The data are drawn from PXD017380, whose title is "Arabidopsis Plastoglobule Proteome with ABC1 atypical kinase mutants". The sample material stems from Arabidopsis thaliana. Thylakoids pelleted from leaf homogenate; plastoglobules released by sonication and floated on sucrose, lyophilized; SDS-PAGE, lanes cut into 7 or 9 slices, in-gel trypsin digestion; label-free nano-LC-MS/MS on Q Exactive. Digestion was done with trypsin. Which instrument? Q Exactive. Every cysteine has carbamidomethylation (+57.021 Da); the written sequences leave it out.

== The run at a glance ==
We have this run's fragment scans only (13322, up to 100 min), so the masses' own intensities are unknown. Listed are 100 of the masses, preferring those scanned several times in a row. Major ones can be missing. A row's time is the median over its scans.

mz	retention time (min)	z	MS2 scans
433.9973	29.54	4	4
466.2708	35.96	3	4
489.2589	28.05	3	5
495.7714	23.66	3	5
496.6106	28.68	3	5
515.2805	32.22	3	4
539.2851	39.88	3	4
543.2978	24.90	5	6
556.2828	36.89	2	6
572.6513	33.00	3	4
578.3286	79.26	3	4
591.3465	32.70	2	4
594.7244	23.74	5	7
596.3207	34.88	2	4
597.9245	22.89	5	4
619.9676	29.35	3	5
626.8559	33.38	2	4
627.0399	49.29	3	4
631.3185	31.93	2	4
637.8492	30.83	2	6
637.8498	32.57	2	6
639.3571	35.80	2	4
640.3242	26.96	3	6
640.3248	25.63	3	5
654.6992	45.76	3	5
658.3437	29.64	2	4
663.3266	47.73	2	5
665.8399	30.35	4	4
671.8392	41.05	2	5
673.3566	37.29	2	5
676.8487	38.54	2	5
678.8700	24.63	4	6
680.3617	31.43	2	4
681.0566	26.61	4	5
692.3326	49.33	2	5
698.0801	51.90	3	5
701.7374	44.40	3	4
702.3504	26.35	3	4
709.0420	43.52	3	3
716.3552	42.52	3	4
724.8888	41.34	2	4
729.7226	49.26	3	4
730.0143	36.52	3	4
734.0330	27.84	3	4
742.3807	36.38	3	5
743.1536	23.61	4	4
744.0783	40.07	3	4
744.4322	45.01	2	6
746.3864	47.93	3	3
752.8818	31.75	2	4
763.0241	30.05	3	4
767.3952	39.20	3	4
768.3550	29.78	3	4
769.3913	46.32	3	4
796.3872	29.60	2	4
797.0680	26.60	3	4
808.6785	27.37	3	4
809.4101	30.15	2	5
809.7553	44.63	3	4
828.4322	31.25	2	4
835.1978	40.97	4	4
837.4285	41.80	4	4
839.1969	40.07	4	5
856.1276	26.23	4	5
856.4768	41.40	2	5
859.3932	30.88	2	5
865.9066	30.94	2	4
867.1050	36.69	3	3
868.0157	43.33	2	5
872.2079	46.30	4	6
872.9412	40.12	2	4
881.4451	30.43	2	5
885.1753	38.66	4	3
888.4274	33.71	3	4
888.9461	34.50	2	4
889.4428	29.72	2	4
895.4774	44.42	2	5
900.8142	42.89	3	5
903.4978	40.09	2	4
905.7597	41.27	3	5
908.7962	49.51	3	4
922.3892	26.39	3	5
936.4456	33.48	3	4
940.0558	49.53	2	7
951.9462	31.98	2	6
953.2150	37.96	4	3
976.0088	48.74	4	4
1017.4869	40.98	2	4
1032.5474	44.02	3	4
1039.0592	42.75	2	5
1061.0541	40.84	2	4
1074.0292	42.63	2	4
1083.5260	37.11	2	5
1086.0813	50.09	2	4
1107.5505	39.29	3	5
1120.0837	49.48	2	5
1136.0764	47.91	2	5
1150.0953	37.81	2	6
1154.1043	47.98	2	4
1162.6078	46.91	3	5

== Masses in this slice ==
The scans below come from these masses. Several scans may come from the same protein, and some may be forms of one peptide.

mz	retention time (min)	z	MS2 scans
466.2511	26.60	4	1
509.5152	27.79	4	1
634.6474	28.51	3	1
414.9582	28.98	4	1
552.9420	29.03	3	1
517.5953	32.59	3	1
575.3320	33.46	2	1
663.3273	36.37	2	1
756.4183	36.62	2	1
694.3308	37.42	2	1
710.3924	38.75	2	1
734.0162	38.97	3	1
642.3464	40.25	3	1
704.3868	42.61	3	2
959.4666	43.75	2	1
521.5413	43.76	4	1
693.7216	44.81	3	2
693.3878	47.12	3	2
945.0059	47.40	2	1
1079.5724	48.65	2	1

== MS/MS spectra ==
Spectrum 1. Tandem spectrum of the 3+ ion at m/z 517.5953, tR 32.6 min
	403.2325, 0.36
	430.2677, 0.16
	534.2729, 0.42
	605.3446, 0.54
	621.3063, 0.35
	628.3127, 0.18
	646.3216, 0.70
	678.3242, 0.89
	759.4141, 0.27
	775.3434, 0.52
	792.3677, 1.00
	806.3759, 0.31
Candidate: TDKPFGINGSMDLR
Reliability: 0.90
Source protein: Photosystem II 10 kDa polypeptide, chloroplastic (PSBR, P27202)
Assigned peaks:
	403.2325, 0.36 [y3]
	430.2677, 0.16 [?]
	534.2729, 0.42 [y4]
	605.3446, 0.54 [?]
	621.3063, 0.35 [y5]
	628.3127, 0.18 [b6-H2O]
	646.3216, 0.70 [b6]
	678.3242, 0.89 [y6]
	759.4141, 0.27 [b7]
	775.3434, 0.52 [y7-NH3]
	792.3677, 1.00 [y7]
	806.3759, 0.31 [?]

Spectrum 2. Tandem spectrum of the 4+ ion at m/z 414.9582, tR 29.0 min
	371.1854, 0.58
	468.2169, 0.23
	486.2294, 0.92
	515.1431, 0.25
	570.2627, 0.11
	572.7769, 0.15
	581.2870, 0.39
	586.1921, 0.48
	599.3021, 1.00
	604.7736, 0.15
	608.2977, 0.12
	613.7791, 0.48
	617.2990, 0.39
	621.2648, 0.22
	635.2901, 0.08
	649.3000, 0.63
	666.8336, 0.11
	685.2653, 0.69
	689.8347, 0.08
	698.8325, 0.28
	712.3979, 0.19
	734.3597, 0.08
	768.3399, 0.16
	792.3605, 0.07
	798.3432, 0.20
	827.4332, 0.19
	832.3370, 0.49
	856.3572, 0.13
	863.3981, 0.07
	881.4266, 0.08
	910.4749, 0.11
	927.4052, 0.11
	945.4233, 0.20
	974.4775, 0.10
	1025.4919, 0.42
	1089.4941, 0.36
Candidate: LFVAHDM(ox)DLIDHSK
Reliability: 0.99
Source protein: Aspartate--tRNA ligase, chloroplastic/mitochondrial (At4g33760, F4JJT9)
Assigned peaks:
	371.1854, 0.58 [?]
	468.2169, 0.23 [y4-H2O]
	486.2294, 0.92 [y4]
	515.1431, 0.25 [?]
	570.2627, 0.11 [?]
	572.7769, 0.15 [?]
	581.2870, 0.39 [?]
	586.1921, 0.48 [?]
	599.3021, 1.00 [?]
	604.7736, 0.15 [y10-H2O++]
	608.2977, 0.12 [?]
	613.7791, 0.48 [y10++]
	617.2990, 0.39 [y11-CH4SO++]
	621.2648, 0.22 [?]
	635.2901, 0.08 [?]
	649.3000, 0.63 [y11++]
	666.8336, 0.11 [y12-CH4SO++]
	685.2653, 0.69 [?]
	689.8347, 0.08 [y12-H2O++]
	698.8325, 0.28 [y12++]
	712.3979, 0.19 [y6]
	734.3597, 0.08 [?]
	768.3399, 0.16 [?]
	792.3605, 0.07 [?]
	798.3432, 0.20 [?]
	827.4332, 0.19 [y7]
	832.3370, 0.49 [?]
	856.3572, 0.13 [?]
	863.3981, 0.07 [?]
	881.4266, 0.08 [?]
	910.4749, 0.11 [?]
	927.4052, 0.11 [b8-H2O]
	945.4233, 0.20 [b8]
	974.4775, 0.10 [y8]
	1025.4919, 0.42 [y9-CH4SO]
	1089.4941, 0.36 [y9]

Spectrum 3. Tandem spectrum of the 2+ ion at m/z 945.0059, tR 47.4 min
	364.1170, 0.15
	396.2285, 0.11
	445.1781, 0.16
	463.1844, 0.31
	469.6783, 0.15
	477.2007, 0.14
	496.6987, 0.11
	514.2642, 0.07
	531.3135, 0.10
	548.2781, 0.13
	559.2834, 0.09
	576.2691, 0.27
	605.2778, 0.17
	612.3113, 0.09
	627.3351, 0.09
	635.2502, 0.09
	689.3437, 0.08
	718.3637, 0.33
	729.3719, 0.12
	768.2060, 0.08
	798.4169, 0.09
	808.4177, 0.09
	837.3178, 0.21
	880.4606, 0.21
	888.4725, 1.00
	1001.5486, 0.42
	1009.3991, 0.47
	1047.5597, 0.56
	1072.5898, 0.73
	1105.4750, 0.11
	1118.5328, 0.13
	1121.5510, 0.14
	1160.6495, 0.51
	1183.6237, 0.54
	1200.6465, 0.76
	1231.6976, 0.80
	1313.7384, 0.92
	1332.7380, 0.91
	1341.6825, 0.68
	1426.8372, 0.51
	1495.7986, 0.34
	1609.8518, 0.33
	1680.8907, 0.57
Candidate: VDTM(ox)IIQAIGLLDDLDK
Reliability: 0.90
Source protein: Probable nucleolar protein 5-2 (NOP5-2, Q9MAB3) (or a close relative)
Assigned peaks:
	364.1170, 0.15 [DTM(ox) internal]
	396.2285, 0.11 [?]
	445.1781, 0.16 [b4-H2O]
	463.1844, 0.31 [b4]
	469.6783, 0.15 [?]
	477.2007, 0.14 [DTM(ox)I internal]
	496.6987, 0.11 [?]
	514.2642, 0.07 [?]
	531.3135, 0.10 [?]
	548.2781, 0.13 [a5]
	559.2834, 0.09 [?]
	576.2691, 0.27 [b5]
	605.2778, 0.17 [y5]
	612.3113, 0.09 [?]
	627.3351, 0.09 [?]
	635.2502, 0.09 [?]
	689.3437, 0.08 [b6]
	718.3637, 0.33 [y6]
	729.3719, 0.12 [?]
	768.2060, 0.08 [?]
	798.4169, 0.09 [?]
	808.4177, 0.09 [?]
	837.3178, 0.21 [?]
	880.4606, 0.21 [?]
	888.4725, 1.00 [y8]
	1001.5486, 0.42 [b9]
	1009.3991, 0.47 [?]
	1047.5597, 0.56 [?]
	1072.5898, 0.73 [y10]
	1105.4750, 0.11 [?]
	1118.5328, 0.13 [?]
	1121.5510, 0.14 [?]
	1160.6495, 0.51 [?]
	1183.6237, 0.54 [y11-NH3]
	1200.6465, 0.76 [y11]
	1231.6976, 0.80 [?]
	1313.7384, 0.92 [y12]
	1332.7380, 0.91 [?]
	1341.6825, 0.68 [?]
	1426.8372, 0.51 [y13]
	1495.7986, 0.34 [?]
	1609.8518, 0.33 [b15-H2O]
	1680.8907, 0.57 [?]

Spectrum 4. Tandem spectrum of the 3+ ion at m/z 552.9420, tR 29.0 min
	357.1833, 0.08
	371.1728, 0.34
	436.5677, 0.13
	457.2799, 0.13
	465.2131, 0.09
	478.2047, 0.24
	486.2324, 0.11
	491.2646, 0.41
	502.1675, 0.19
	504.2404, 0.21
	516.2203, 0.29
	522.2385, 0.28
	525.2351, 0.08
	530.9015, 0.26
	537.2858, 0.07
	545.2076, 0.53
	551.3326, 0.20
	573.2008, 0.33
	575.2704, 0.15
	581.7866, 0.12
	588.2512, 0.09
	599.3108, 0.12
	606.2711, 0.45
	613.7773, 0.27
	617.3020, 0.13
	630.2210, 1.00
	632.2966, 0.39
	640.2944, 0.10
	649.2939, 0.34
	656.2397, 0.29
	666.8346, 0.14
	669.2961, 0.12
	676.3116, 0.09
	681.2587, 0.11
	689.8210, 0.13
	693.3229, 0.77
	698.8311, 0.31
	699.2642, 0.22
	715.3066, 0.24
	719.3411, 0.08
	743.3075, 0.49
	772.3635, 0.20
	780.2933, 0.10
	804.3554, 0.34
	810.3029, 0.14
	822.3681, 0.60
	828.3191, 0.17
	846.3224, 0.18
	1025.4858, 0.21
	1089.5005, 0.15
The same neutral mass as scan 2, in a different charge state and at about the same time. The peaks in common include scan 2's y4, y9, y10++, y11++ and y12++.
Candidate: LFVAHDM(ox)DLIDHSK
Reliability: 0.90
Source protein: Aspartate--tRNA ligase, chloroplastic/mitochondrial (At4g33760, F4JJT9)
Assigned peaks:
	357.1833, 0.08 [?]
	371.1728, 0.34 [?]
	436.5677, 0.13 [?]
	457.2799, 0.13 [?]
	465.2131, 0.09 [?]
	478.2047, 0.24 [?]
	486.2324, 0.11 [y4]
	491.2646, 0.41 [?]
	502.1675, 0.19 [?]
	504.2404, 0.21 [?]
	516.2203, 0.29 [?]
	522.2385, 0.28 [?]
	525.2351, 0.08 [?]
	530.9015, 0.26 [?]
	537.2858, 0.07 [?]
	545.2076, 0.53 [?]
	551.3326, 0.20 [?]
	573.2008, 0.33 [?]
	575.2704, 0.15 [?]
	581.7866, 0.12 [?]
	588.2512, 0.09 [?]
	599.3108, 0.12 [y5]
	606.2711, 0.45 [?]
	613.7773, 0.27 [y10++]
	617.3020, 0.13 [?]
	630.2210, 1.00 [?]
	632.2966, 0.39 [?]
	640.2944, 0.10 [y11-H2O++]
	649.2939, 0.34 [y11++]
	656.2397, 0.29 [?]
	666.8346, 0.14 [y12-CH4SO++]
	669.2961, 0.12 [?]
	676.3116, 0.09 [?]
	681.2587, 0.11 [?]
	689.8210, 0.13 [y12-H2O++]
	693.3229, 0.77 [?]
	698.8311, 0.31 [y12++]
	699.2642, 0.22 [?]
	715.3066, 0.24 [?]
	719.3411, 0.08 [?]
	743.3075, 0.49 [?]
	772.3635, 0.20 [y13++]
	780.2933, 0.10 [?]
	804.3554, 0.34 [?]
	810.3029, 0.14 [?]
	822.3681, 0.60 [?]
	828.3191, 0.17 [?]
	846.3224, 0.18 [?]
	1025.4858, 0.21 [y9-CH4SO]
	1089.5005, 0.15 [y9]

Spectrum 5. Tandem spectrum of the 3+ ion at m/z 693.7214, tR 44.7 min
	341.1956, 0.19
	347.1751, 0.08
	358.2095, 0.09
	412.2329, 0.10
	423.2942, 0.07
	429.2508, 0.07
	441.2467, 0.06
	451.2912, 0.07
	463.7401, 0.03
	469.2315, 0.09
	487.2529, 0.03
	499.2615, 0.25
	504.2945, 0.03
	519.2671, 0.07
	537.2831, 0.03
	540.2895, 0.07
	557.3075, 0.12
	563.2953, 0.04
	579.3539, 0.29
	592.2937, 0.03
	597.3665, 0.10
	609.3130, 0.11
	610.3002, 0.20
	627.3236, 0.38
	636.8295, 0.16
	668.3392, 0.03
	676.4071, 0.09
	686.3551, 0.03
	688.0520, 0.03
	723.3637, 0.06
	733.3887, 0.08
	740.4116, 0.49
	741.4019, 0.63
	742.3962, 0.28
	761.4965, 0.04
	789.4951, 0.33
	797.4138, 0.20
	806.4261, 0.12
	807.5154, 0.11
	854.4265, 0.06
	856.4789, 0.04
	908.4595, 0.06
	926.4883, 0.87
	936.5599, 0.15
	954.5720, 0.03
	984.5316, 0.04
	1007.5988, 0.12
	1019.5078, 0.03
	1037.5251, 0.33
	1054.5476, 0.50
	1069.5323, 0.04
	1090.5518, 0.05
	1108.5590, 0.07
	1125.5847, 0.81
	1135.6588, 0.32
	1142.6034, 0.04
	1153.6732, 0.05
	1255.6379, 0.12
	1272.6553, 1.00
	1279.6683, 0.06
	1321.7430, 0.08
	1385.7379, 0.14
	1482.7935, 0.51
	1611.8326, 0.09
Candidate: QILIEPIFAQWIQSAHGK
Reliability: 0.99
Source protein: Photosystem I P700 chlorophyll a apoprotein A2 (psaB, P56767)
Assigned peaks:
	341.1956, 0.19 [y3]
	347.1751, 0.08 [FAQ internal]
	358.2095, 0.09 [?]
	412.2329, 0.10 [y4]
	423.2942, 0.07 [?]
	429.2508, 0.07 [PIFA internal]
	441.2467, 0.06 [?]
	451.2912, 0.07 [b4-NH3]
	463.7401, 0.03 [?]
	469.2315, 0.09 [?]
	487.2529, 0.03 [?]
	499.2615, 0.25 [y5]
	504.2945, 0.03 [?]
	519.2671, 0.07 [y9-NH3++]
	537.2831, 0.03 [?]
	540.2895, 0.07 [?]
	557.3075, 0.12 [PIFAQ internal]
	563.2953, 0.04 [y10++]
	579.3539, 0.29 [b5-H2O]
	592.2937, 0.03 [?]
	597.3665, 0.10 [b5]
	609.3130, 0.11 [y6-H2O]
	610.3002, 0.20 [y6-NH3]
	627.3236, 0.38 [y6]
	636.8295, 0.16 [y11++]
	668.3392, 0.03 [?]
	676.4071, 0.09 [b6-H2O]
	686.3551, 0.03 [?]
	688.0520, 0.03 [parent-NH3+++]
	723.3637, 0.06 [?]
	733.3887, 0.08 [y13-NH3++]
	740.4116, 0.49 [y7]
	741.4019, 0.63 [?]
	742.3962, 0.28 [?]
	761.4965, 0.04 [?]
	789.4951, 0.33 [b7-H2O]
	797.4138, 0.20 [y14-H2O++]
	806.4261, 0.12 [y14++]
	807.5154, 0.11 [?]
	854.4265, 0.06 [?]
	856.4789, 0.04 [?]
	908.4595, 0.06 [?]
	926.4883, 0.87 [y8]
	936.5599, 0.15 [b8-H2O]
	954.5720, 0.03 [b8]
	984.5316, 0.04 [?]
	1007.5988, 0.12 [b9-H2O]
	1019.5078, 0.03 [?]
	1037.5251, 0.33 [y9-NH3]
	1054.5476, 0.50 [y9]
	1069.5323, 0.04 [?]
	1090.5518, 0.05 [?]
	1108.5590, 0.07 [y10-NH3]
	1125.5847, 0.81 [y10]
	1135.6588, 0.32 [b10-H2O]
	1142.6034, 0.04 [?]
	1153.6732, 0.05 [b10]
	1255.6379, 0.12 [y11-NH3]
	1272.6553, 1.00 [y11]
	1279.6683, 0.06 [?]
	1321.7430, 0.08 [b11-H2O]
	1385.7379, 0.14 [y12]
	1482.7935, 0.51 [y13]
	1611.8326, 0.09 [y14]

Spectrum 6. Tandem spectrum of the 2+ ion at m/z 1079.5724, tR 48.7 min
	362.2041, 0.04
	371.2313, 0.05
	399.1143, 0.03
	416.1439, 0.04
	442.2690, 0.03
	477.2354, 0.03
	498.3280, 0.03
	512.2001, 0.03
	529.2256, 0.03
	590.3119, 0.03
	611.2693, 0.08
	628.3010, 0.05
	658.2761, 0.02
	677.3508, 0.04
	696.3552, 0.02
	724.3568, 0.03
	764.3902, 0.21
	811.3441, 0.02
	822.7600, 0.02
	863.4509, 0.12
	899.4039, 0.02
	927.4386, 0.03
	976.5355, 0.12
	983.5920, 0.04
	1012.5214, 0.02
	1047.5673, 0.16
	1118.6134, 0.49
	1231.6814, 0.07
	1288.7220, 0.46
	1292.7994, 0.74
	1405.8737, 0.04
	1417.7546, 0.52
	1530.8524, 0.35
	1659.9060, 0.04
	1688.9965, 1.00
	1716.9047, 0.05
Candidate: VLDNGEIEGIAALVSSLDSAGK
Reliability: 0.99
Source protein: Aspartate--tRNA ligase, chloroplastic/mitochondrial (At4g33760, F4JJT9)
Assigned peaks:
	362.2041, 0.04 [y4]
	371.2313, 0.05 [?]
	399.1143, 0.03 [?]
	416.1439, 0.04 [DNGE internal]
	442.2690, 0.03 [?]
	477.2354, 0.03 [y5]
	498.3280, 0.03 [?]
	512.2001, 0.03 [?]
	529.2256, 0.03 [?]
	590.3119, 0.03 [y6]
	611.2693, 0.08 [b6-NH3]
	628.3010, 0.05 [b6]
	658.2761, 0.02 [?]
	677.3508, 0.04 [y7]
	696.3552, 0.02 [?]
	724.3568, 0.03 [b7-NH3]
	764.3902, 0.21 [y8]
	811.3441, 0.02 [?]
	822.7600, 0.02 [?]
	863.4509, 0.12 [y9]
	899.4039, 0.02 [?]
	927.4386, 0.03 [b9]
	976.5355, 0.12 [y10]
	983.5920, 0.04 [?]
	1012.5214, 0.02 [?]
	1047.5673, 0.16 [y11]
	1118.6134, 0.49 [y12]
	1231.6814, 0.07 [y13]
	1288.7220, 0.46 [y14]
	1292.7994, 0.74 [?]
	1405.8737, 0.04 [?]
	1417.7546, 0.52 [y15]
	1530.8524, 0.35 [y16]
	1659.9060, 0.04 [y17]
	1688.9965, 1.00 [?]
	1716.9047, 0.05 [y18]
Likely interfering peptide: IVTGVPDAIPVIGSPLVELLR (2+, m/z 1079.65): b4 (371.2313), y9 (983.5920), y12 (1292.7994), y16 (1688.9965)

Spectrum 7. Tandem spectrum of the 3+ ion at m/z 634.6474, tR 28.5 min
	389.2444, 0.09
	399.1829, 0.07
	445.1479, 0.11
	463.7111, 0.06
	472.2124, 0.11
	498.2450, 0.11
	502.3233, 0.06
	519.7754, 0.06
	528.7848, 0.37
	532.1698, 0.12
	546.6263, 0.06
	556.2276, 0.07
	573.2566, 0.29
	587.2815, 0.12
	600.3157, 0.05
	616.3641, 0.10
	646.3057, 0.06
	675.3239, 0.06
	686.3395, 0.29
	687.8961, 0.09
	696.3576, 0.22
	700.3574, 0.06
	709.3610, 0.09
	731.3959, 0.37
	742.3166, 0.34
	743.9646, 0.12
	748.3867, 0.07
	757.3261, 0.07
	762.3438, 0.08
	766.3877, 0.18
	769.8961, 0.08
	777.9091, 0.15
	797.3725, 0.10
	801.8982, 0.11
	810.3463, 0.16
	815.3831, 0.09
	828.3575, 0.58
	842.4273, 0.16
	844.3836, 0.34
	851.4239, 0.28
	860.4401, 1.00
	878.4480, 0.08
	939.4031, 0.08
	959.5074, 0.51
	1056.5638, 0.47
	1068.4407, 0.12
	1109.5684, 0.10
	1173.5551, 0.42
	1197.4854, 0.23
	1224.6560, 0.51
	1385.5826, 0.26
Candidate: EAM(ox)DSKPAPVEDNLELK
Reliability: 0.99
Source protein: Splicing factor Cactin (CTN, F4I2J8)
Assigned peaks:
	389.2444, 0.09 [y3]
	399.1829, 0.07 [?]
	445.1479, 0.11 [?]
	463.7111, 0.06 [?]
	472.2124, 0.11 [b9++]
	498.2450, 0.11 [?]
	502.3233, 0.06 [y4]
	519.7754, 0.06 [y9-H2O++]
	528.7848, 0.37 [y9++]
	532.1698, 0.12 [b5-H2O]
	546.6263, 0.06 [?]
	556.2276, 0.07 [?]
	573.2566, 0.29 [?]
	587.2815, 0.12 [?]
	600.3157, 0.05 [?]
	616.3641, 0.10 [y5]
	646.3057, 0.06 [?]
	675.3239, 0.06 [?]
	686.3395, 0.29 [?]
	687.8961, 0.09 [?]
	696.3576, 0.22 [?]
	700.3574, 0.06 [?]
	709.3610, 0.09 [?]
	731.3959, 0.37 [y6]
	742.3166, 0.34 [?]
	743.9646, 0.12 [?]
	748.3867, 0.07 [?]
	757.3261, 0.07 [b7-H2O]
	762.3438, 0.08 [?]
	766.3877, 0.18 [?]
	769.8961, 0.08 [?]
	777.9091, 0.15 [y14++]
	797.3725, 0.10 [?]
	801.8982, 0.11 [?]
	810.3463, 0.16 [?]
	815.3831, 0.09 [?]
	828.3575, 0.58 [b8-H2O]
	842.4273, 0.16 [y7-H2O]
	844.3836, 0.34 [?]
	851.4239, 0.28 [y15++]
	860.4401, 1.00 [y7]
	878.4480, 0.08 [?]
	939.4031, 0.08 [?]
	959.5074, 0.51 [y8]
	1056.5638, 0.47 [y9]
	1068.4407, 0.12 [?]
	1109.5684, 0.10 [?]
	1173.5551, 0.42 [?]
	1197.4854, 0.23 [?]
	1224.6560, 0.51 [y11]
	1385.5826, 0.26 [?]

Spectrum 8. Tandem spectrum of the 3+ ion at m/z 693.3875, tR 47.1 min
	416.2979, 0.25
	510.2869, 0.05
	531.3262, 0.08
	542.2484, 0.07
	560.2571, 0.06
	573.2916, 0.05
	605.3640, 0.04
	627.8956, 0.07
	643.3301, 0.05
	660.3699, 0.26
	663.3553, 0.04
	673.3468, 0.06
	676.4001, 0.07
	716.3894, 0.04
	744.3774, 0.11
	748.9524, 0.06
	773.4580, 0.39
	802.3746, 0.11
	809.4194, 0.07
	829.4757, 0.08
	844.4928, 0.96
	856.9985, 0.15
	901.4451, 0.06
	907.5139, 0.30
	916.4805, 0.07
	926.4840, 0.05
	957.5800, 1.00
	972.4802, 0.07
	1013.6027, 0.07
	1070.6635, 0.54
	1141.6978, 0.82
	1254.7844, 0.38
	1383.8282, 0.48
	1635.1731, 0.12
Candidate: YTTDTLELAIIALEDLRK
Reliability: 0.99
Source protein: DNA photolyase (At4g25290, F4JSJ6)
Assigned peaks:
	416.2979, 0.25 [y3]
	510.2869, 0.05 [?]
	531.3262, 0.08 [y4]
	542.2484, 0.07 [?]
	560.2571, 0.06 [?]
	573.2916, 0.05 [?]
	605.3640, 0.04 [?]
	627.8956, 0.07 [y11++]
	643.3301, 0.05 [?]
	660.3699, 0.26 [y5]
	663.3553, 0.04 [?]
	673.3468, 0.06 [?]
	676.4001, 0.07 [?]
	716.3894, 0.04 [?]
	744.3774, 0.11 [?]
	748.9524, 0.06 [y13++]
	773.4580, 0.39 [y6]
	802.3746, 0.11 [?]
	809.4194, 0.07 [?]
	829.4757, 0.08 [?]
	844.4928, 0.96 [y7]
	856.9985, 0.15 [y15++]
	901.4451, 0.06 [?]
	907.5139, 0.30 [y16++]
	916.4805, 0.07 [?]
	926.4840, 0.05 [?]
	957.5800, 1.00 [y8]
	972.4802, 0.07 [?]
	1013.6027, 0.07 [?]
	1070.6635, 0.54 [y9]
	1141.6978, 0.82 [y10]
	1254.7844, 0.38 [y11]
	1383.8282, 0.48 [y12]
	1635.1731, 0.12 [?]

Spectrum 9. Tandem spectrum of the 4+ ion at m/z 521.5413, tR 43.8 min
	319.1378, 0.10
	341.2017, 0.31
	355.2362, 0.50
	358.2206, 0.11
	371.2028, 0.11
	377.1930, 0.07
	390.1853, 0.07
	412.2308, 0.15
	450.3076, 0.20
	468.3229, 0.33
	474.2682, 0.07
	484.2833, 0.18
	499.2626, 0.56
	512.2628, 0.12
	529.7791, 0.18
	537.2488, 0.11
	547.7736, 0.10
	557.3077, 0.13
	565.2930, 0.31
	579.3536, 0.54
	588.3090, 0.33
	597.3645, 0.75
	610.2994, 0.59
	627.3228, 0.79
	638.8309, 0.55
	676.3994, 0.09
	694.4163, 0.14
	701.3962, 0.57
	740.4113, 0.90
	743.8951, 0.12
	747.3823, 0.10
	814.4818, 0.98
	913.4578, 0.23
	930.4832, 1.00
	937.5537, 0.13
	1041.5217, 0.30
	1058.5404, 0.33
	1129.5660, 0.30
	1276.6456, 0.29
Against scan 5, the neutral mass is about 3.99 Da heavier. Shared peaks include scan 5's b5, y4, y5, y6 and y7. Moved by the same mass, divided by the ion's charge: scan 5's y8 to 930.4832, y9 to 1058.5404, y10 to 1129.5660, y10++ to 565.2930, y11 to 1276.6456.
Candidate: QILIEPIFAQW(kyn)IQSAHGK
Reliability: 0.90
Source protein: Photosystem I P700 chlorophyll a apoprotein A2 (psaB, P56767)
Assigned peaks:
	319.1378, 0.10 [?]
	341.2017, 0.31 [?]
	355.2362, 0.50 [b3]
	358.2206, 0.11 [?]
	371.2028, 0.11 [?]
	377.1930, 0.07 [y10+++]
	390.1853, 0.07 [?]
	412.2308, 0.15 [y4]
	450.3076, 0.20 [b4-H2O]
	468.3229, 0.33 [b4]
	474.2682, 0.07 [?]
	484.2833, 0.18 [?]
	499.2626, 0.56 [y5]
	512.2628, 0.12 [?]
	529.7791, 0.18 [y9++]
	537.2488, 0.11 [FAQW(kyn) internal]
	547.7736, 0.10 [?]
	557.3077, 0.13 [PIFAQ internal]
	565.2930, 0.31 [y10++]
	579.3536, 0.54 [b5-H2O]
	588.3090, 0.33 [?]
	597.3645, 0.75 [b5]
	610.2994, 0.59 [y6-NH3]
	627.3228, 0.79 [y6]
	638.8309, 0.55 [y11++]
	676.3994, 0.09 [b6-H2O]
	694.4163, 0.14 [b6]
	701.3962, 0.57 [?]
	740.4113, 0.90 [y7]
	743.8951, 0.12 [y13++]
	747.3823, 0.10 [PIFAQW(kyn) internal]
	814.4818, 0.98 [?]
	913.4578, 0.23 [y8-NH3]
	930.4832, 1.00 [y8]
	937.5537, 0.13 [b8-NH3]
	1041.5217, 0.30 [y9-NH3]
	1058.5404, 0.33 [y9]
	1129.5660, 0.30 [y10]
	1276.6456, 0.29 [y11]

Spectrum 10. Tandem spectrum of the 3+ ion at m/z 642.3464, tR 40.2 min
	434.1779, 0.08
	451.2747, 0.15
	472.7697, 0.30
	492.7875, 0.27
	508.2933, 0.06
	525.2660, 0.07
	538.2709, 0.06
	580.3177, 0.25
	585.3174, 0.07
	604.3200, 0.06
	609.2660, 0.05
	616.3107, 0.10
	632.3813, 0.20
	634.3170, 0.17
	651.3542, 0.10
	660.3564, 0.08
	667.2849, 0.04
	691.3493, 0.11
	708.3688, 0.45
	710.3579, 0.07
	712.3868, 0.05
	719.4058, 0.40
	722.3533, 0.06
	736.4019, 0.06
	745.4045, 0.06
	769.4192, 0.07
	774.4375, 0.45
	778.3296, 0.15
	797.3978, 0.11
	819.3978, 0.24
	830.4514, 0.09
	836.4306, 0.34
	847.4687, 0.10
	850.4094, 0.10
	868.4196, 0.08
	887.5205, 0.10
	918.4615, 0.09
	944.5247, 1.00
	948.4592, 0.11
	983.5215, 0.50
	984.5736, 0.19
Candidate: IQSGTFYALPQSPQLFK
Reliability: 0.90
Source protein: Aspartate--tRNA ligase, chloroplastic/mitochondrial (At4g33760, F4JJT9)
Assigned peaks:
	434.1779, 0.08 [?]
	451.2747, 0.15 [?]
	472.7697, 0.30 [y8++]
	492.7875, 0.27 [?]
	508.2933, 0.06 [?]
	525.2660, 0.07 [?]
	538.2709, 0.06 [?]
	580.3177, 0.25 [?]
	585.3174, 0.07 [?]
	604.3200, 0.06 [?]
	609.2660, 0.05 [?]
	616.3107, 0.10 [b6-H2O]
	632.3813, 0.20 [y5]
	634.3170, 0.17 [b6]
	651.3542, 0.10 [?]
	660.3564, 0.08 [?]
	667.2849, 0.04 [?]
	691.3493, 0.11 [?]
	708.3688, 0.45 [?]
	710.3579, 0.07 [?]
	712.3868, 0.05 [?]
	719.4058, 0.40 [y6]
	722.3533, 0.06 [?]
	736.4019, 0.06 [?]
	745.4045, 0.06 [?]
	769.4192, 0.07 [?]
	774.4375, 0.45 [?]
	778.3296, 0.15 [?]
	797.3978, 0.11 [b7]
	819.3978, 0.24 [?]
	830.4514, 0.09 [y7-NH3]
	836.4306, 0.34 [?]
	847.4687, 0.10 [y7]
	850.4094, 0.10 [b8-H2O]
	868.4196, 0.08 [b8]
	887.5205, 0.10 [?]
	918.4615, 0.09 [?]
	944.5247, 1.00 [y8]
	948.4592, 0.11 [?]
	983.5215, 0.50 [?]
	984.5736, 0.19 [?]

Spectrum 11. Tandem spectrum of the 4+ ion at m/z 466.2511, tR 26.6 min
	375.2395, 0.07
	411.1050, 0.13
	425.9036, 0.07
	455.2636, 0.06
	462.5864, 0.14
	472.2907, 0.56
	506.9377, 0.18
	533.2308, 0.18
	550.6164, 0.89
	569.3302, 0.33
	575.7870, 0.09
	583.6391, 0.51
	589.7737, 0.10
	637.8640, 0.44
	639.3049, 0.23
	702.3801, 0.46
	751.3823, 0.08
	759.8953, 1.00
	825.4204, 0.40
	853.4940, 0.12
Candidate: IVMDEHQRPNGIPVTR
Reliability: 0.99
Source protein: Mitotic spindle checkpoint protein MAD1 (MAD1, Q9LTY1)
Assigned peaks:
	375.2395, 0.07 [y3]
	411.1050, 0.13 [?]
	425.9036, 0.07 [?]
	455.2636, 0.06 [y4-NH3]
	462.5864, 0.14 [?]
	472.2907, 0.56 [y4]
	506.9377, 0.18 [y13+++]
	533.2308, 0.18 [?]
	550.6164, 0.89 [y14+++]
	569.3302, 0.33 [y10++]
	575.7870, 0.09 [?]
	583.6391, 0.51 [y15+++]
	589.7737, 0.10 [?]
	637.8640, 0.44 [y11++]
	639.3049, 0.23 [b11++]
	702.3801, 0.46 [y12++]
	751.3823, 0.08 [y13-NH3++]
	759.8953, 1.00 [y13++]
	825.4204, 0.40 [y14++]
	853.4940, 0.12 [y8]

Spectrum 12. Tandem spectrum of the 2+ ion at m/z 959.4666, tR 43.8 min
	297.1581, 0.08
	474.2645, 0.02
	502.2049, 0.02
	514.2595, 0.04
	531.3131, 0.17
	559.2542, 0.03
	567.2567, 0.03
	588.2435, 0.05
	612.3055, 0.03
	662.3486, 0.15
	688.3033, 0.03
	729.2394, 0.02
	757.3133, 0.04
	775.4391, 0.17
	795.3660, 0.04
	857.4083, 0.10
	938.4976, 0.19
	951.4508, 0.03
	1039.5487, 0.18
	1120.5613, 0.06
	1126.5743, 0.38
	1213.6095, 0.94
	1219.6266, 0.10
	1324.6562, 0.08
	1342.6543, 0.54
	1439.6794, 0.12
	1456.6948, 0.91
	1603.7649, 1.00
Candidate: VSQFNESSTYLMGWLR
Reliability: 0.99
Source protein: Photosystem I P700 chlorophyll a apoprotein A2 (psaB, P56767)
Assigned peaks:
	297.1581, 0.08 [b3-H2O]
	474.2645, 0.02 [?]
	502.2049, 0.02 [?]
	514.2595, 0.04 [?]
	531.3131, 0.17 [y4]
	559.2542, 0.03 [b5-NH3]
	567.2567, 0.03 [?]
	588.2435, 0.05 [?]
	612.3055, 0.03 [?]
	662.3486, 0.15 [y5]
	688.3033, 0.03 [b6-NH3]
	729.2394, 0.02 [?]
	757.3133, 0.04 [?]
	775.4391, 0.17 [y6]
	795.3660, 0.04 [?]
	857.4083, 0.10 [y14-H2O++]
	938.4976, 0.19 [y7]
	951.4508, 0.03 [?]
	1039.5487, 0.18 [y8]
	1120.5613, 0.06 [?]
	1126.5743, 0.38 [y9]
	1213.6095, 0.94 [y10]
	1219.6266, 0.10 [?]
	1324.6562, 0.08 [y11-H2O]
	1342.6543, 0.54 [y11]
	1439.6794, 0.12 [y12-NH3]
	1456.6948, 0.91 [y12]
	1603.7649, 1.00 [y13]

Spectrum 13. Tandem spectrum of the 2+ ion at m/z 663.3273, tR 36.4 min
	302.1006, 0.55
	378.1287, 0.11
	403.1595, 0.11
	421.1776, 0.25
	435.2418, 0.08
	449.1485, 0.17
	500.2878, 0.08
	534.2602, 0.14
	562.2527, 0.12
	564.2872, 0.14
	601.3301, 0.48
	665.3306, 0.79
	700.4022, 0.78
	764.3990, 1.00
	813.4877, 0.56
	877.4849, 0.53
Candidate: ADDFLVTEM(ox)LR
Reliability: 0.99
Source protein: DNA photolyase (At4g25290, F4JSJ6)
Assigned peaks:
	302.1006, 0.55 [b3]
	378.1287, 0.11 [DDF internal]
	403.1595, 0.11 [?]
	421.1776, 0.25 [?]
	435.2418, 0.08 [y3]
	449.1485, 0.17 [?]
	500.2878, 0.08 [y4-CH4SO]
	534.2602, 0.14 [a5]
	562.2527, 0.12 [b5]
	564.2872, 0.14 [y4]
	601.3301, 0.48 [y5-CH4SO]
	665.3306, 0.79 [y5]
	700.4022, 0.78 [y6-CH4SO]
	764.3990, 1.00 [y6]
	813.4877, 0.56 [y7-CH4SO]
	877.4849, 0.53 [y7]

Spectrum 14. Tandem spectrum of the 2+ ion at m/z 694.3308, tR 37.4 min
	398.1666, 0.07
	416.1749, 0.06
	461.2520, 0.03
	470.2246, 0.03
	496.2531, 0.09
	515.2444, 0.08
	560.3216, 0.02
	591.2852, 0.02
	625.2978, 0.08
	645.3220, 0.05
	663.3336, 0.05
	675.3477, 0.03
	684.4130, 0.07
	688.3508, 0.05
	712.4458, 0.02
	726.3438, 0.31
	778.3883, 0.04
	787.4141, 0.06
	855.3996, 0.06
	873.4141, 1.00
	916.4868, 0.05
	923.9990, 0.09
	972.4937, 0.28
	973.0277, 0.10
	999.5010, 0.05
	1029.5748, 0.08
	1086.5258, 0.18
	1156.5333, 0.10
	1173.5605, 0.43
Candidate: DVSNVFTESSFR
Reliability: 0.99
Source protein: Aspartate--tRNA ligase, chloroplastic/mitochondrial (At4g33760, F4JJT9)
Assigned peaks:
	398.1666, 0.07 [b4-H2O]
	416.1749, 0.06 [b4]
	461.2520, 0.03 [?]
	470.2246, 0.03 [?]
	496.2531, 0.09 [y4]
	515.2444, 0.08 [b5]
	560.3216, 0.02 [?]
	591.2852, 0.02 [?]
	625.2978, 0.08 [y5]
	645.3220, 0.05 [?]
	663.3336, 0.05 [?]
	675.3477, 0.03 [?]
	684.4130, 0.07 [?]
	688.3508, 0.05 [?]
	712.4458, 0.02 [?]
	726.3438, 0.31 [y6]
	778.3883, 0.04 [?]
	787.4141, 0.06 [?]
	855.3996, 0.06 [y7-H2O]
	873.4141, 1.00 [y7]
	916.4868, 0.05 [?]
	923.9990, 0.09 [?]
	972.4937, 0.28 [y8]
	973.0277, 0.10 [?]
	999.5010, 0.05 [?]
	1029.5748, 0.08 [?]
	1086.5258, 0.18 [y9]
	1156.5333, 0.10 [y10-NH3]
	1173.5605, 0.43 [y10]

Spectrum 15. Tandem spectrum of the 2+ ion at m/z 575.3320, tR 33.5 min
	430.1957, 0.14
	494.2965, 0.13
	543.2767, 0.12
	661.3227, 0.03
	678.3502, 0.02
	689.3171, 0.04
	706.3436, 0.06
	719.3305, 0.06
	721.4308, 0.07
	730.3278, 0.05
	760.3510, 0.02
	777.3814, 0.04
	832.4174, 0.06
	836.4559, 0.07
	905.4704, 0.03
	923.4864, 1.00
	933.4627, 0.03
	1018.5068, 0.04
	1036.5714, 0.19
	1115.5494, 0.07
Candidate: IISDNILYAK
Reliability: 0.99
Source protein: Probable nucleolar protein 5-2 (NOP5-2, Q9MAB3)
Assigned peaks:
	430.1957, 0.14 [ISDN internal]
	494.2965, 0.13 [y4]
	543.2767, 0.12 [b5]
	661.3227, 0.03 [?]
	678.3502, 0.02 [?]
	689.3171, 0.04 [?]
	706.3436, 0.06 [?]
	719.3305, 0.06 [?]
	721.4308, 0.07 [y6]
	730.3278, 0.05 [?]
	760.3510, 0.02 [?]
	777.3814, 0.04 [?]
	832.4174, 0.06 [?]
	836.4559, 0.07 [y7]
	905.4704, 0.03 [y8-H2O]
	923.4864, 1.00 [y8]
	933.4627, 0.03 [?]
	1018.5068, 0.04 [?]
	1036.5714, 0.19 [y9]
	1115.5494, 0.07 [?]

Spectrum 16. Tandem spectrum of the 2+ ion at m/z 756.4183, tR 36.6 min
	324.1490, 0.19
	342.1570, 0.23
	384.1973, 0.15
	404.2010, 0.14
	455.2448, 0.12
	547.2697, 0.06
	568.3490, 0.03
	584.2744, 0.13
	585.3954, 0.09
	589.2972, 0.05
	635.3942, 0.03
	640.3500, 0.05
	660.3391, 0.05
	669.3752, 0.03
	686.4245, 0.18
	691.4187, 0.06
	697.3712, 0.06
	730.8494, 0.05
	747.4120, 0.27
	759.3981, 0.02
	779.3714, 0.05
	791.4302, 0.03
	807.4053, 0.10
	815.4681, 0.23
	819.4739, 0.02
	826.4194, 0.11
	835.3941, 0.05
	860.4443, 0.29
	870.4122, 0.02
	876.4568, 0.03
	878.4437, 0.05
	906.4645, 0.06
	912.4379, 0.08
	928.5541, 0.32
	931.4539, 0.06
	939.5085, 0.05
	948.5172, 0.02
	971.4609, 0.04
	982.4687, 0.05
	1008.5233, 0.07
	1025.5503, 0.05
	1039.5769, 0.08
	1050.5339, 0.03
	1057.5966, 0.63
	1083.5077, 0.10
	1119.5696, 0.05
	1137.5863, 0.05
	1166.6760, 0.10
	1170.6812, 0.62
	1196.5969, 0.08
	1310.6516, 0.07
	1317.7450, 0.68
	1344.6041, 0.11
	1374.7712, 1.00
Candidate: HGFIEIETPILSR
Reliability: 0.99
Source protein: Aspartate--tRNA ligase, chloroplastic/mitochondrial (At4g33760, F4JJT9)
Assigned peaks:
	324.1490, 0.19 [b3-H2O]
	342.1570, 0.23 [b3]
	384.1973, 0.15 [?]
	404.2010, 0.14 [?]
	455.2448, 0.12 [b4]
	547.2697, 0.06 [?]
	568.3490, 0.03 [y5-NH3]
	584.2744, 0.13 [?]
	585.3954, 0.09 [?]
	589.2972, 0.05 [?]
	635.3942, 0.03 [?]
	640.3500, 0.05 [?]
	660.3391, 0.05 [?]
	669.3752, 0.03 [a6]
	686.4245, 0.18 [y6]
	691.4187, 0.06 [?]
	697.3712, 0.06 [b6]
	730.8494, 0.05 [?]
	747.4120, 0.27 [parent-H2O++]
	759.3981, 0.02 [?]
	779.3714, 0.05 [?]
	791.4302, 0.03 [?]
	807.4053, 0.10 [?]
	815.4681, 0.23 [y7]
	819.4739, 0.02 [?]
	826.4194, 0.11 [b7]
	835.3941, 0.05 [?]
	860.4443, 0.29 [?]
	870.4122, 0.02 [?]
	876.4568, 0.03 [?]
	878.4437, 0.05 [?]
	906.4645, 0.06 [?]
	912.4379, 0.08 [?]
	928.5541, 0.32 [y8]
	931.4539, 0.06 [?]
	939.5085, 0.05 [?]
	948.5172, 0.02 [?]
	971.4609, 0.04 [?]
	982.4687, 0.05 [?]
	1008.5233, 0.07 [?]
	1025.5503, 0.05 [?]
	1039.5769, 0.08 [y9-H2O]
	1050.5339, 0.03 [?]
	1057.5966, 0.63 [y9]
	1083.5077, 0.10 [?]
	1119.5696, 0.05 [?]
	1137.5863, 0.05 [?]
	1166.6760, 0.10 [?]
	1170.6812, 0.62 [y10]
	1196.5969, 0.08 [?]
	1310.6516, 0.07 [?]
	1317.7450, 0.68 [y11]
	1344.6041, 0.11 [?]
	1374.7712, 1.00 [y12]

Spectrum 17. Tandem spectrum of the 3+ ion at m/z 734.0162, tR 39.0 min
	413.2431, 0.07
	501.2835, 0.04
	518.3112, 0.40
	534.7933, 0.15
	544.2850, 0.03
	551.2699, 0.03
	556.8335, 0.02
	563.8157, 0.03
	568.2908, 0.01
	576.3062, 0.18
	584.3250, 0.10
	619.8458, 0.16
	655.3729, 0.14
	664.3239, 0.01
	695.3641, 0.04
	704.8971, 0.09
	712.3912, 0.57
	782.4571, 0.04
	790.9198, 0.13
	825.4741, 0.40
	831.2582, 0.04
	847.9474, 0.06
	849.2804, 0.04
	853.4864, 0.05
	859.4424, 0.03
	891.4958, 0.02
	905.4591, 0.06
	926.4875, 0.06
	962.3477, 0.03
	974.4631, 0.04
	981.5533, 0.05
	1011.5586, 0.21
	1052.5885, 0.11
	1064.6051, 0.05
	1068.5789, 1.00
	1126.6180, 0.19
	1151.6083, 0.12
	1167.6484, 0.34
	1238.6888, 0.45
Candidate: YM(ox)NM(ox)FDAQVLHFLTYFK
Reliability: 0.60
Source protein: glucan endo-1,3-beta-D-glucosidase (At5g42720, Q0WTX3), if the peptide is right
Assigned peaks:
	413.2431, 0.07 [?]
	501.2835, 0.04 [?]
	518.3112, 0.40 [?]
	534.7933, 0.15 [y8++]
	544.2850, 0.03 [?]
	551.2699, 0.03 [?]
	556.8335, 0.02 [?]
	563.8157, 0.03 [?]
	568.2908, 0.01 [?]
	576.3062, 0.18 [?]
	584.3250, 0.10 [y9++]
	619.8458, 0.16 [?]
	655.3729, 0.14 [?]
	664.3239, 0.01 [?]
	695.3641, 0.04 [?]
	704.8971, 0.09 [?]
	712.3912, 0.57 [?]
	782.4571, 0.04 [?]
	790.9198, 0.13 [?]
	825.4741, 0.40 [?]
	831.2582, 0.04 [?]
	847.9474, 0.06 [?]
	849.2804, 0.04 [?]
	853.4864, 0.05 [?]
	859.4424, 0.03 [?]
	891.4958, 0.02 [?]
	905.4591, 0.06 [?]
	926.4875, 0.06 [?]
	962.3477, 0.03 [?]
	974.4631, 0.04 [?]
	981.5533, 0.05 [?]
	1011.5586, 0.21 [?]
	1052.5885, 0.11 [?]
	1064.6051, 0.05 [?]
	1068.5789, 1.00 [y8]
	1126.6180, 0.19 [?]
	1151.6083, 0.12 [?]
	1167.6484, 0.34 [y9]
	1238.6888, 0.45 [?]

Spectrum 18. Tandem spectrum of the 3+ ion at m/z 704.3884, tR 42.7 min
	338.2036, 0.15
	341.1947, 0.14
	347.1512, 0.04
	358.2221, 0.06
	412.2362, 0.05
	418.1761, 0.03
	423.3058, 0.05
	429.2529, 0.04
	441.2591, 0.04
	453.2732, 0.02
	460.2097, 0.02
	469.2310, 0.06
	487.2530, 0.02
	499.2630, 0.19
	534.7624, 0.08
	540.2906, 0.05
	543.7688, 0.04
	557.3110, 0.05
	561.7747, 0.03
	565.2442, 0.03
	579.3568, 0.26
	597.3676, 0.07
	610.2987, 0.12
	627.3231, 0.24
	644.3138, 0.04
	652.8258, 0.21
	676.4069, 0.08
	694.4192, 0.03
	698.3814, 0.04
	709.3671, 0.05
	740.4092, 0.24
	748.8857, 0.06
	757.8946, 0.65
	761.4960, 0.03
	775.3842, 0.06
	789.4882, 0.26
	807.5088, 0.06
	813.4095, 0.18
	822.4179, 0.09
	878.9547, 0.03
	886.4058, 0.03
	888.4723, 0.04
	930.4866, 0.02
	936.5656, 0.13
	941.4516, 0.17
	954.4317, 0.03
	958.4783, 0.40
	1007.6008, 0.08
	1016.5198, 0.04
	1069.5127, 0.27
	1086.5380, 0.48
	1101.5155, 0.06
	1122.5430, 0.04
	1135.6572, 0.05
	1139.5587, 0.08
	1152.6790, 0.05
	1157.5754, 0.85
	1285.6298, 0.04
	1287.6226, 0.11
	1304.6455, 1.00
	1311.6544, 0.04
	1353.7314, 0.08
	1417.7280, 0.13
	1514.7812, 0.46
Relative to scan 5, the neutral mass is about 32.00 Da heavier. The peaks in common include scan 5's b5, y3, y4, y5, y6 and y7. Shifted by that mass, divided by the ion's charge: that scan's y8 to 958.4783, y9 to 1086.5380, y10 to 1157.5754, y11 to 1304.6455, y11++ to 652.8258.
Candidate: QILIEPIFAQW(diox)IQSAHGK
Reliability: 0.90
Source protein: Photosystem I P700 chlorophyll a apoprotein A2 (psaB, P56767)
Assigned peaks:
	338.2036, 0.15 [?]
	341.1947, 0.14 [y3]
	347.1512, 0.04 [?]
	358.2221, 0.06 [?]
	412.2362, 0.05 [y4]
	418.1761, 0.03 [AQW(diox) internal]
	423.3058, 0.05 [?]
	429.2529, 0.04 [PIFA internal]
	441.2591, 0.04 [?]
	453.2732, 0.02 [LIEP internal]
	460.2097, 0.02 [?]
	469.2310, 0.06 [?]
	487.2530, 0.02 [?]
	499.2630, 0.19 [y5]
	534.7624, 0.08 [y9-H2O++]
	540.2906, 0.05 [?]
	543.7688, 0.04 [y9++]
	557.3110, 0.05 [PIFAQ internal]
	561.7747, 0.03 [?]
	565.2442, 0.03 [FAQW(diox) internal]
	579.3568, 0.26 [b5-H2O]
	597.3676, 0.07 [b5]
	610.2987, 0.12 [y6-NH3]
	627.3231, 0.24 [y6]
	644.3138, 0.04 [y11-NH3++]
	652.8258, 0.21 [y11++]
	676.4069, 0.08 [b6-H2O]
	694.4192, 0.03 [b6]
	698.3814, 0.04 [parent-H2O+++]
	709.3671, 0.05 [y12++]
	740.4092, 0.24 [y7]
	748.8857, 0.06 [y13-H2O++]
	757.8946, 0.65 [y13++]
	761.4960, 0.03 [?]
	775.3842, 0.06 [PIFAQW(diox) internal]
	789.4882, 0.26 [b7-H2O]
	807.5088, 0.06 [b7]
	813.4095, 0.18 [y14-H2O++]
	822.4179, 0.09 [y14++]
	878.9547, 0.03 [y15++]
	886.4058, 0.03 [?]
	888.4723, 0.04 [?]
	930.4866, 0.02 [?]
	936.5656, 0.13 [b8-H2O]
	941.4516, 0.17 [y8-NH3]
	954.4317, 0.03 [?]
	958.4783, 0.40 [y8]
	1007.6008, 0.08 [b9-H2O]
	1016.5198, 0.04 [?]
	1069.5127, 0.27 [y9-NH3]
	1086.5380, 0.48 [y9]
	1101.5155, 0.06 [?]
	1122.5430, 0.04 [?]
	1135.6572, 0.05 [b10-H2O]
	1139.5587, 0.08 [y10-H2O]
	1152.6790, 0.05 [?]
	1157.5754, 0.85 [y10]
	1285.6298, 0.04 [?]
	1287.6226, 0.11 [y11-NH3]
	1304.6455, 1.00 [y11]
	1311.6544, 0.04 [?]
	1353.7314, 0.08 [b11-H2O]
	1417.7280, 0.13 [y12]
	1514.7812, 0.46 [y13]

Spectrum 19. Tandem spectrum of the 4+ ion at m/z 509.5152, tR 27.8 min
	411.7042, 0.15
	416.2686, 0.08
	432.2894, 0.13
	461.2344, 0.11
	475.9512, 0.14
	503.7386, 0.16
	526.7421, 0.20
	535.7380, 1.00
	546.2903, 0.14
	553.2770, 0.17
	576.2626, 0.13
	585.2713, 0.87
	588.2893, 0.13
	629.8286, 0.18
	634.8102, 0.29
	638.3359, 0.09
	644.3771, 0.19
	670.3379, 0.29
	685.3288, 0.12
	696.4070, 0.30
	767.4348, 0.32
Candidate: TM(ox)HSAGTRPDVVAYTTAIK
Reliability: 0.90
Source protein: Pentatricopeptide repeat-containing protein At5g02830, chloroplastic (At5g02830, Q8GYL7)
Assigned peaks:
	411.7042, 0.15 [?]
	416.2686, 0.08 [?]
	432.2894, 0.13 [y4]
	461.2344, 0.11 [?]
	475.9512, 0.14 [?]
	503.7386, 0.16 [?]
	526.7421, 0.20 [b10-H2O++]
	535.7380, 1.00 [b10++]
	546.2903, 0.14 [?]
	553.2770, 0.17 [?]
	576.2626, 0.13 [b11-H2O++]
	585.2713, 0.87 [b11++]
	588.2893, 0.13 [?]
	629.8286, 0.18 [?]
	634.8102, 0.29 [b12++]
	638.3359, 0.09 [?]
	644.3771, 0.19 [?]
	670.3379, 0.29 [b13++]
	685.3288, 0.12 [?]
	696.4070, 0.30 [y6]
	767.4348, 0.32 [y7]

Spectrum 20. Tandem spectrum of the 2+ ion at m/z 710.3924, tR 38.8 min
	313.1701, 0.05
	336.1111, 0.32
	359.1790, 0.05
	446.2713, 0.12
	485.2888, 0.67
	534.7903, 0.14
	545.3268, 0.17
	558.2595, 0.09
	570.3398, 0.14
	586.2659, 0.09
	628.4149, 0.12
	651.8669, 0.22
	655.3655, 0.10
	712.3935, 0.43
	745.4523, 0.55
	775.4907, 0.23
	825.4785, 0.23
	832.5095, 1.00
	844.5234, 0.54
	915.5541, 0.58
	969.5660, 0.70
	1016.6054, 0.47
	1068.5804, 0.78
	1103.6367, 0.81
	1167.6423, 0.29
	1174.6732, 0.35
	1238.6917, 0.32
Candidate: SSAASTAVSIVDAIK
Reliability: 0.99
Source protein: Malate dehydrogenase [NADP], chloroplastic (At5g58330, Q8H1E2)
Assigned peaks:
	313.1701, 0.05 [?]
	336.1111, 0.32 [?]
	359.1790, 0.05 [?]
	446.2713, 0.12 [?]
	485.2888, 0.67 [?]
	534.7903, 0.14 [?]
	545.3268, 0.17 [y5]
	558.2595, 0.09 [b7-H2O]
	570.3398, 0.14 [?]
	586.2659, 0.09 [?]
	628.4149, 0.12 [?]
	651.8669, 0.22 [?]
	655.3655, 0.10 [?]
	712.3935, 0.43 [?]
	745.4523, 0.55 [y7]
	775.4907, 0.23 [?]
	825.4785, 0.23 [?]
	832.5095, 1.00 [?]
	844.5234, 0.54 [y8]
	915.5541, 0.58 [y9]
	969.5660, 0.70 [?]
	1016.6054, 0.47 [y10]
	1068.5804, 0.78 [?]
	1103.6367, 0.81 [y11]
	1167.6423, 0.29 [?]
	1174.6732, 0.35 [y12]
	1238.6917, 0.32 [?]

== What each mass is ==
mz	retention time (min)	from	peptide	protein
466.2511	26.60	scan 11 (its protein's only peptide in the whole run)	IVMDEHQRPNGIPVTR	MAD1 (rests on one peptide)
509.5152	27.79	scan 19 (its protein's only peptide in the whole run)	TM(ox)HSAGTRPDVVAYTTAIK	At5g02830 (rests on one peptide)
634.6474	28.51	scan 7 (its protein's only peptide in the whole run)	EAM(ox)DSKPAPVEDNLELK	CTN (rests on one peptide)
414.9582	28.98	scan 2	LFVAHDM(ox)DLIDHSK	At4g33760
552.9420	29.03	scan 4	LFVAHDM(ox)DLIDHSK	At4g33760
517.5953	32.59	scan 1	TDKPFGINGSMDLR	PSBR
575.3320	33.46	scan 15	IISDNILYAK	NOP5-2
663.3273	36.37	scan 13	ADDFLVTEM(ox)LR	DNA photolyase (F4JSJ6)
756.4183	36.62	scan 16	HGFIEIETPILSR	At4g33760
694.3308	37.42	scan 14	DVSNVFTESSFR	At4g33760
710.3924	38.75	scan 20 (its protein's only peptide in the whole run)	SSAASTAVSIVDAIK	At5g58330 (rests on one peptide)
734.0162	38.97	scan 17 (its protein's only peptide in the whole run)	YM(ox)NM(ox)FDAQVLHFLTYFK (uncertain)	glucan endo-1,3-beta-D-glucosidase (Q0WTX3), if the peptide is right (rests on one peptide)
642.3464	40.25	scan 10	IQSGTFYALPQSPQLFK	At4g33760
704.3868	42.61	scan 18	QILIEPIFAQW(diox)IQSAHGK	psaB
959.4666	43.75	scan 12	VSQFNESSTYLMGWLR	psaB
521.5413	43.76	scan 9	QILIEPIFAQW(kyn)IQSAHGK	psaB
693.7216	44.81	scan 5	QILIEPIFAQWIQSAHGK	psaB
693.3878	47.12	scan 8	YTTDTLELAIIALEDLRK	DNA photolyase (F4JSJ6)
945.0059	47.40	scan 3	VDTM(ox)IIQAIGLLDDLDK	NOP5-2 (or a close relative)
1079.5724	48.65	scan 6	VLDNGEIEGIAALVSSLDSAGK	At4g33760

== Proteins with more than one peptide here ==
- Scans 2, 4, 6, 10, 14 and 16: 5 peptides of Aspartate--tRNA ligase, chloroplastic/mitochondrial (At4g33760, F4JJT9). These scans cover residues 237-249, 264-280, 377-388, 439-460 and 494-507 of its 664 residues.
- Scans 3 and 15: 2 peptides of Probable nucleolar protein 5-2 (NOP5-2, Q9MAB3). These scans cover residues 157-173 and 196-205 of its 533 residues. 1 of the peptides could also come from a close relative.
- Scans 5, 9, 12 and 18: 2 peptides of Photosystem I P700 chlorophyll a apoprotein A2 (psaB, P56767). These scans cover residues 452-469 and 606-621 of its 734 residues.
- Scans 8 and 13: 2 peptides of DNA photolyase (At4g25290, F4JSJ6). These scans cover residues 76-93 and 569-579 of its 692 residues.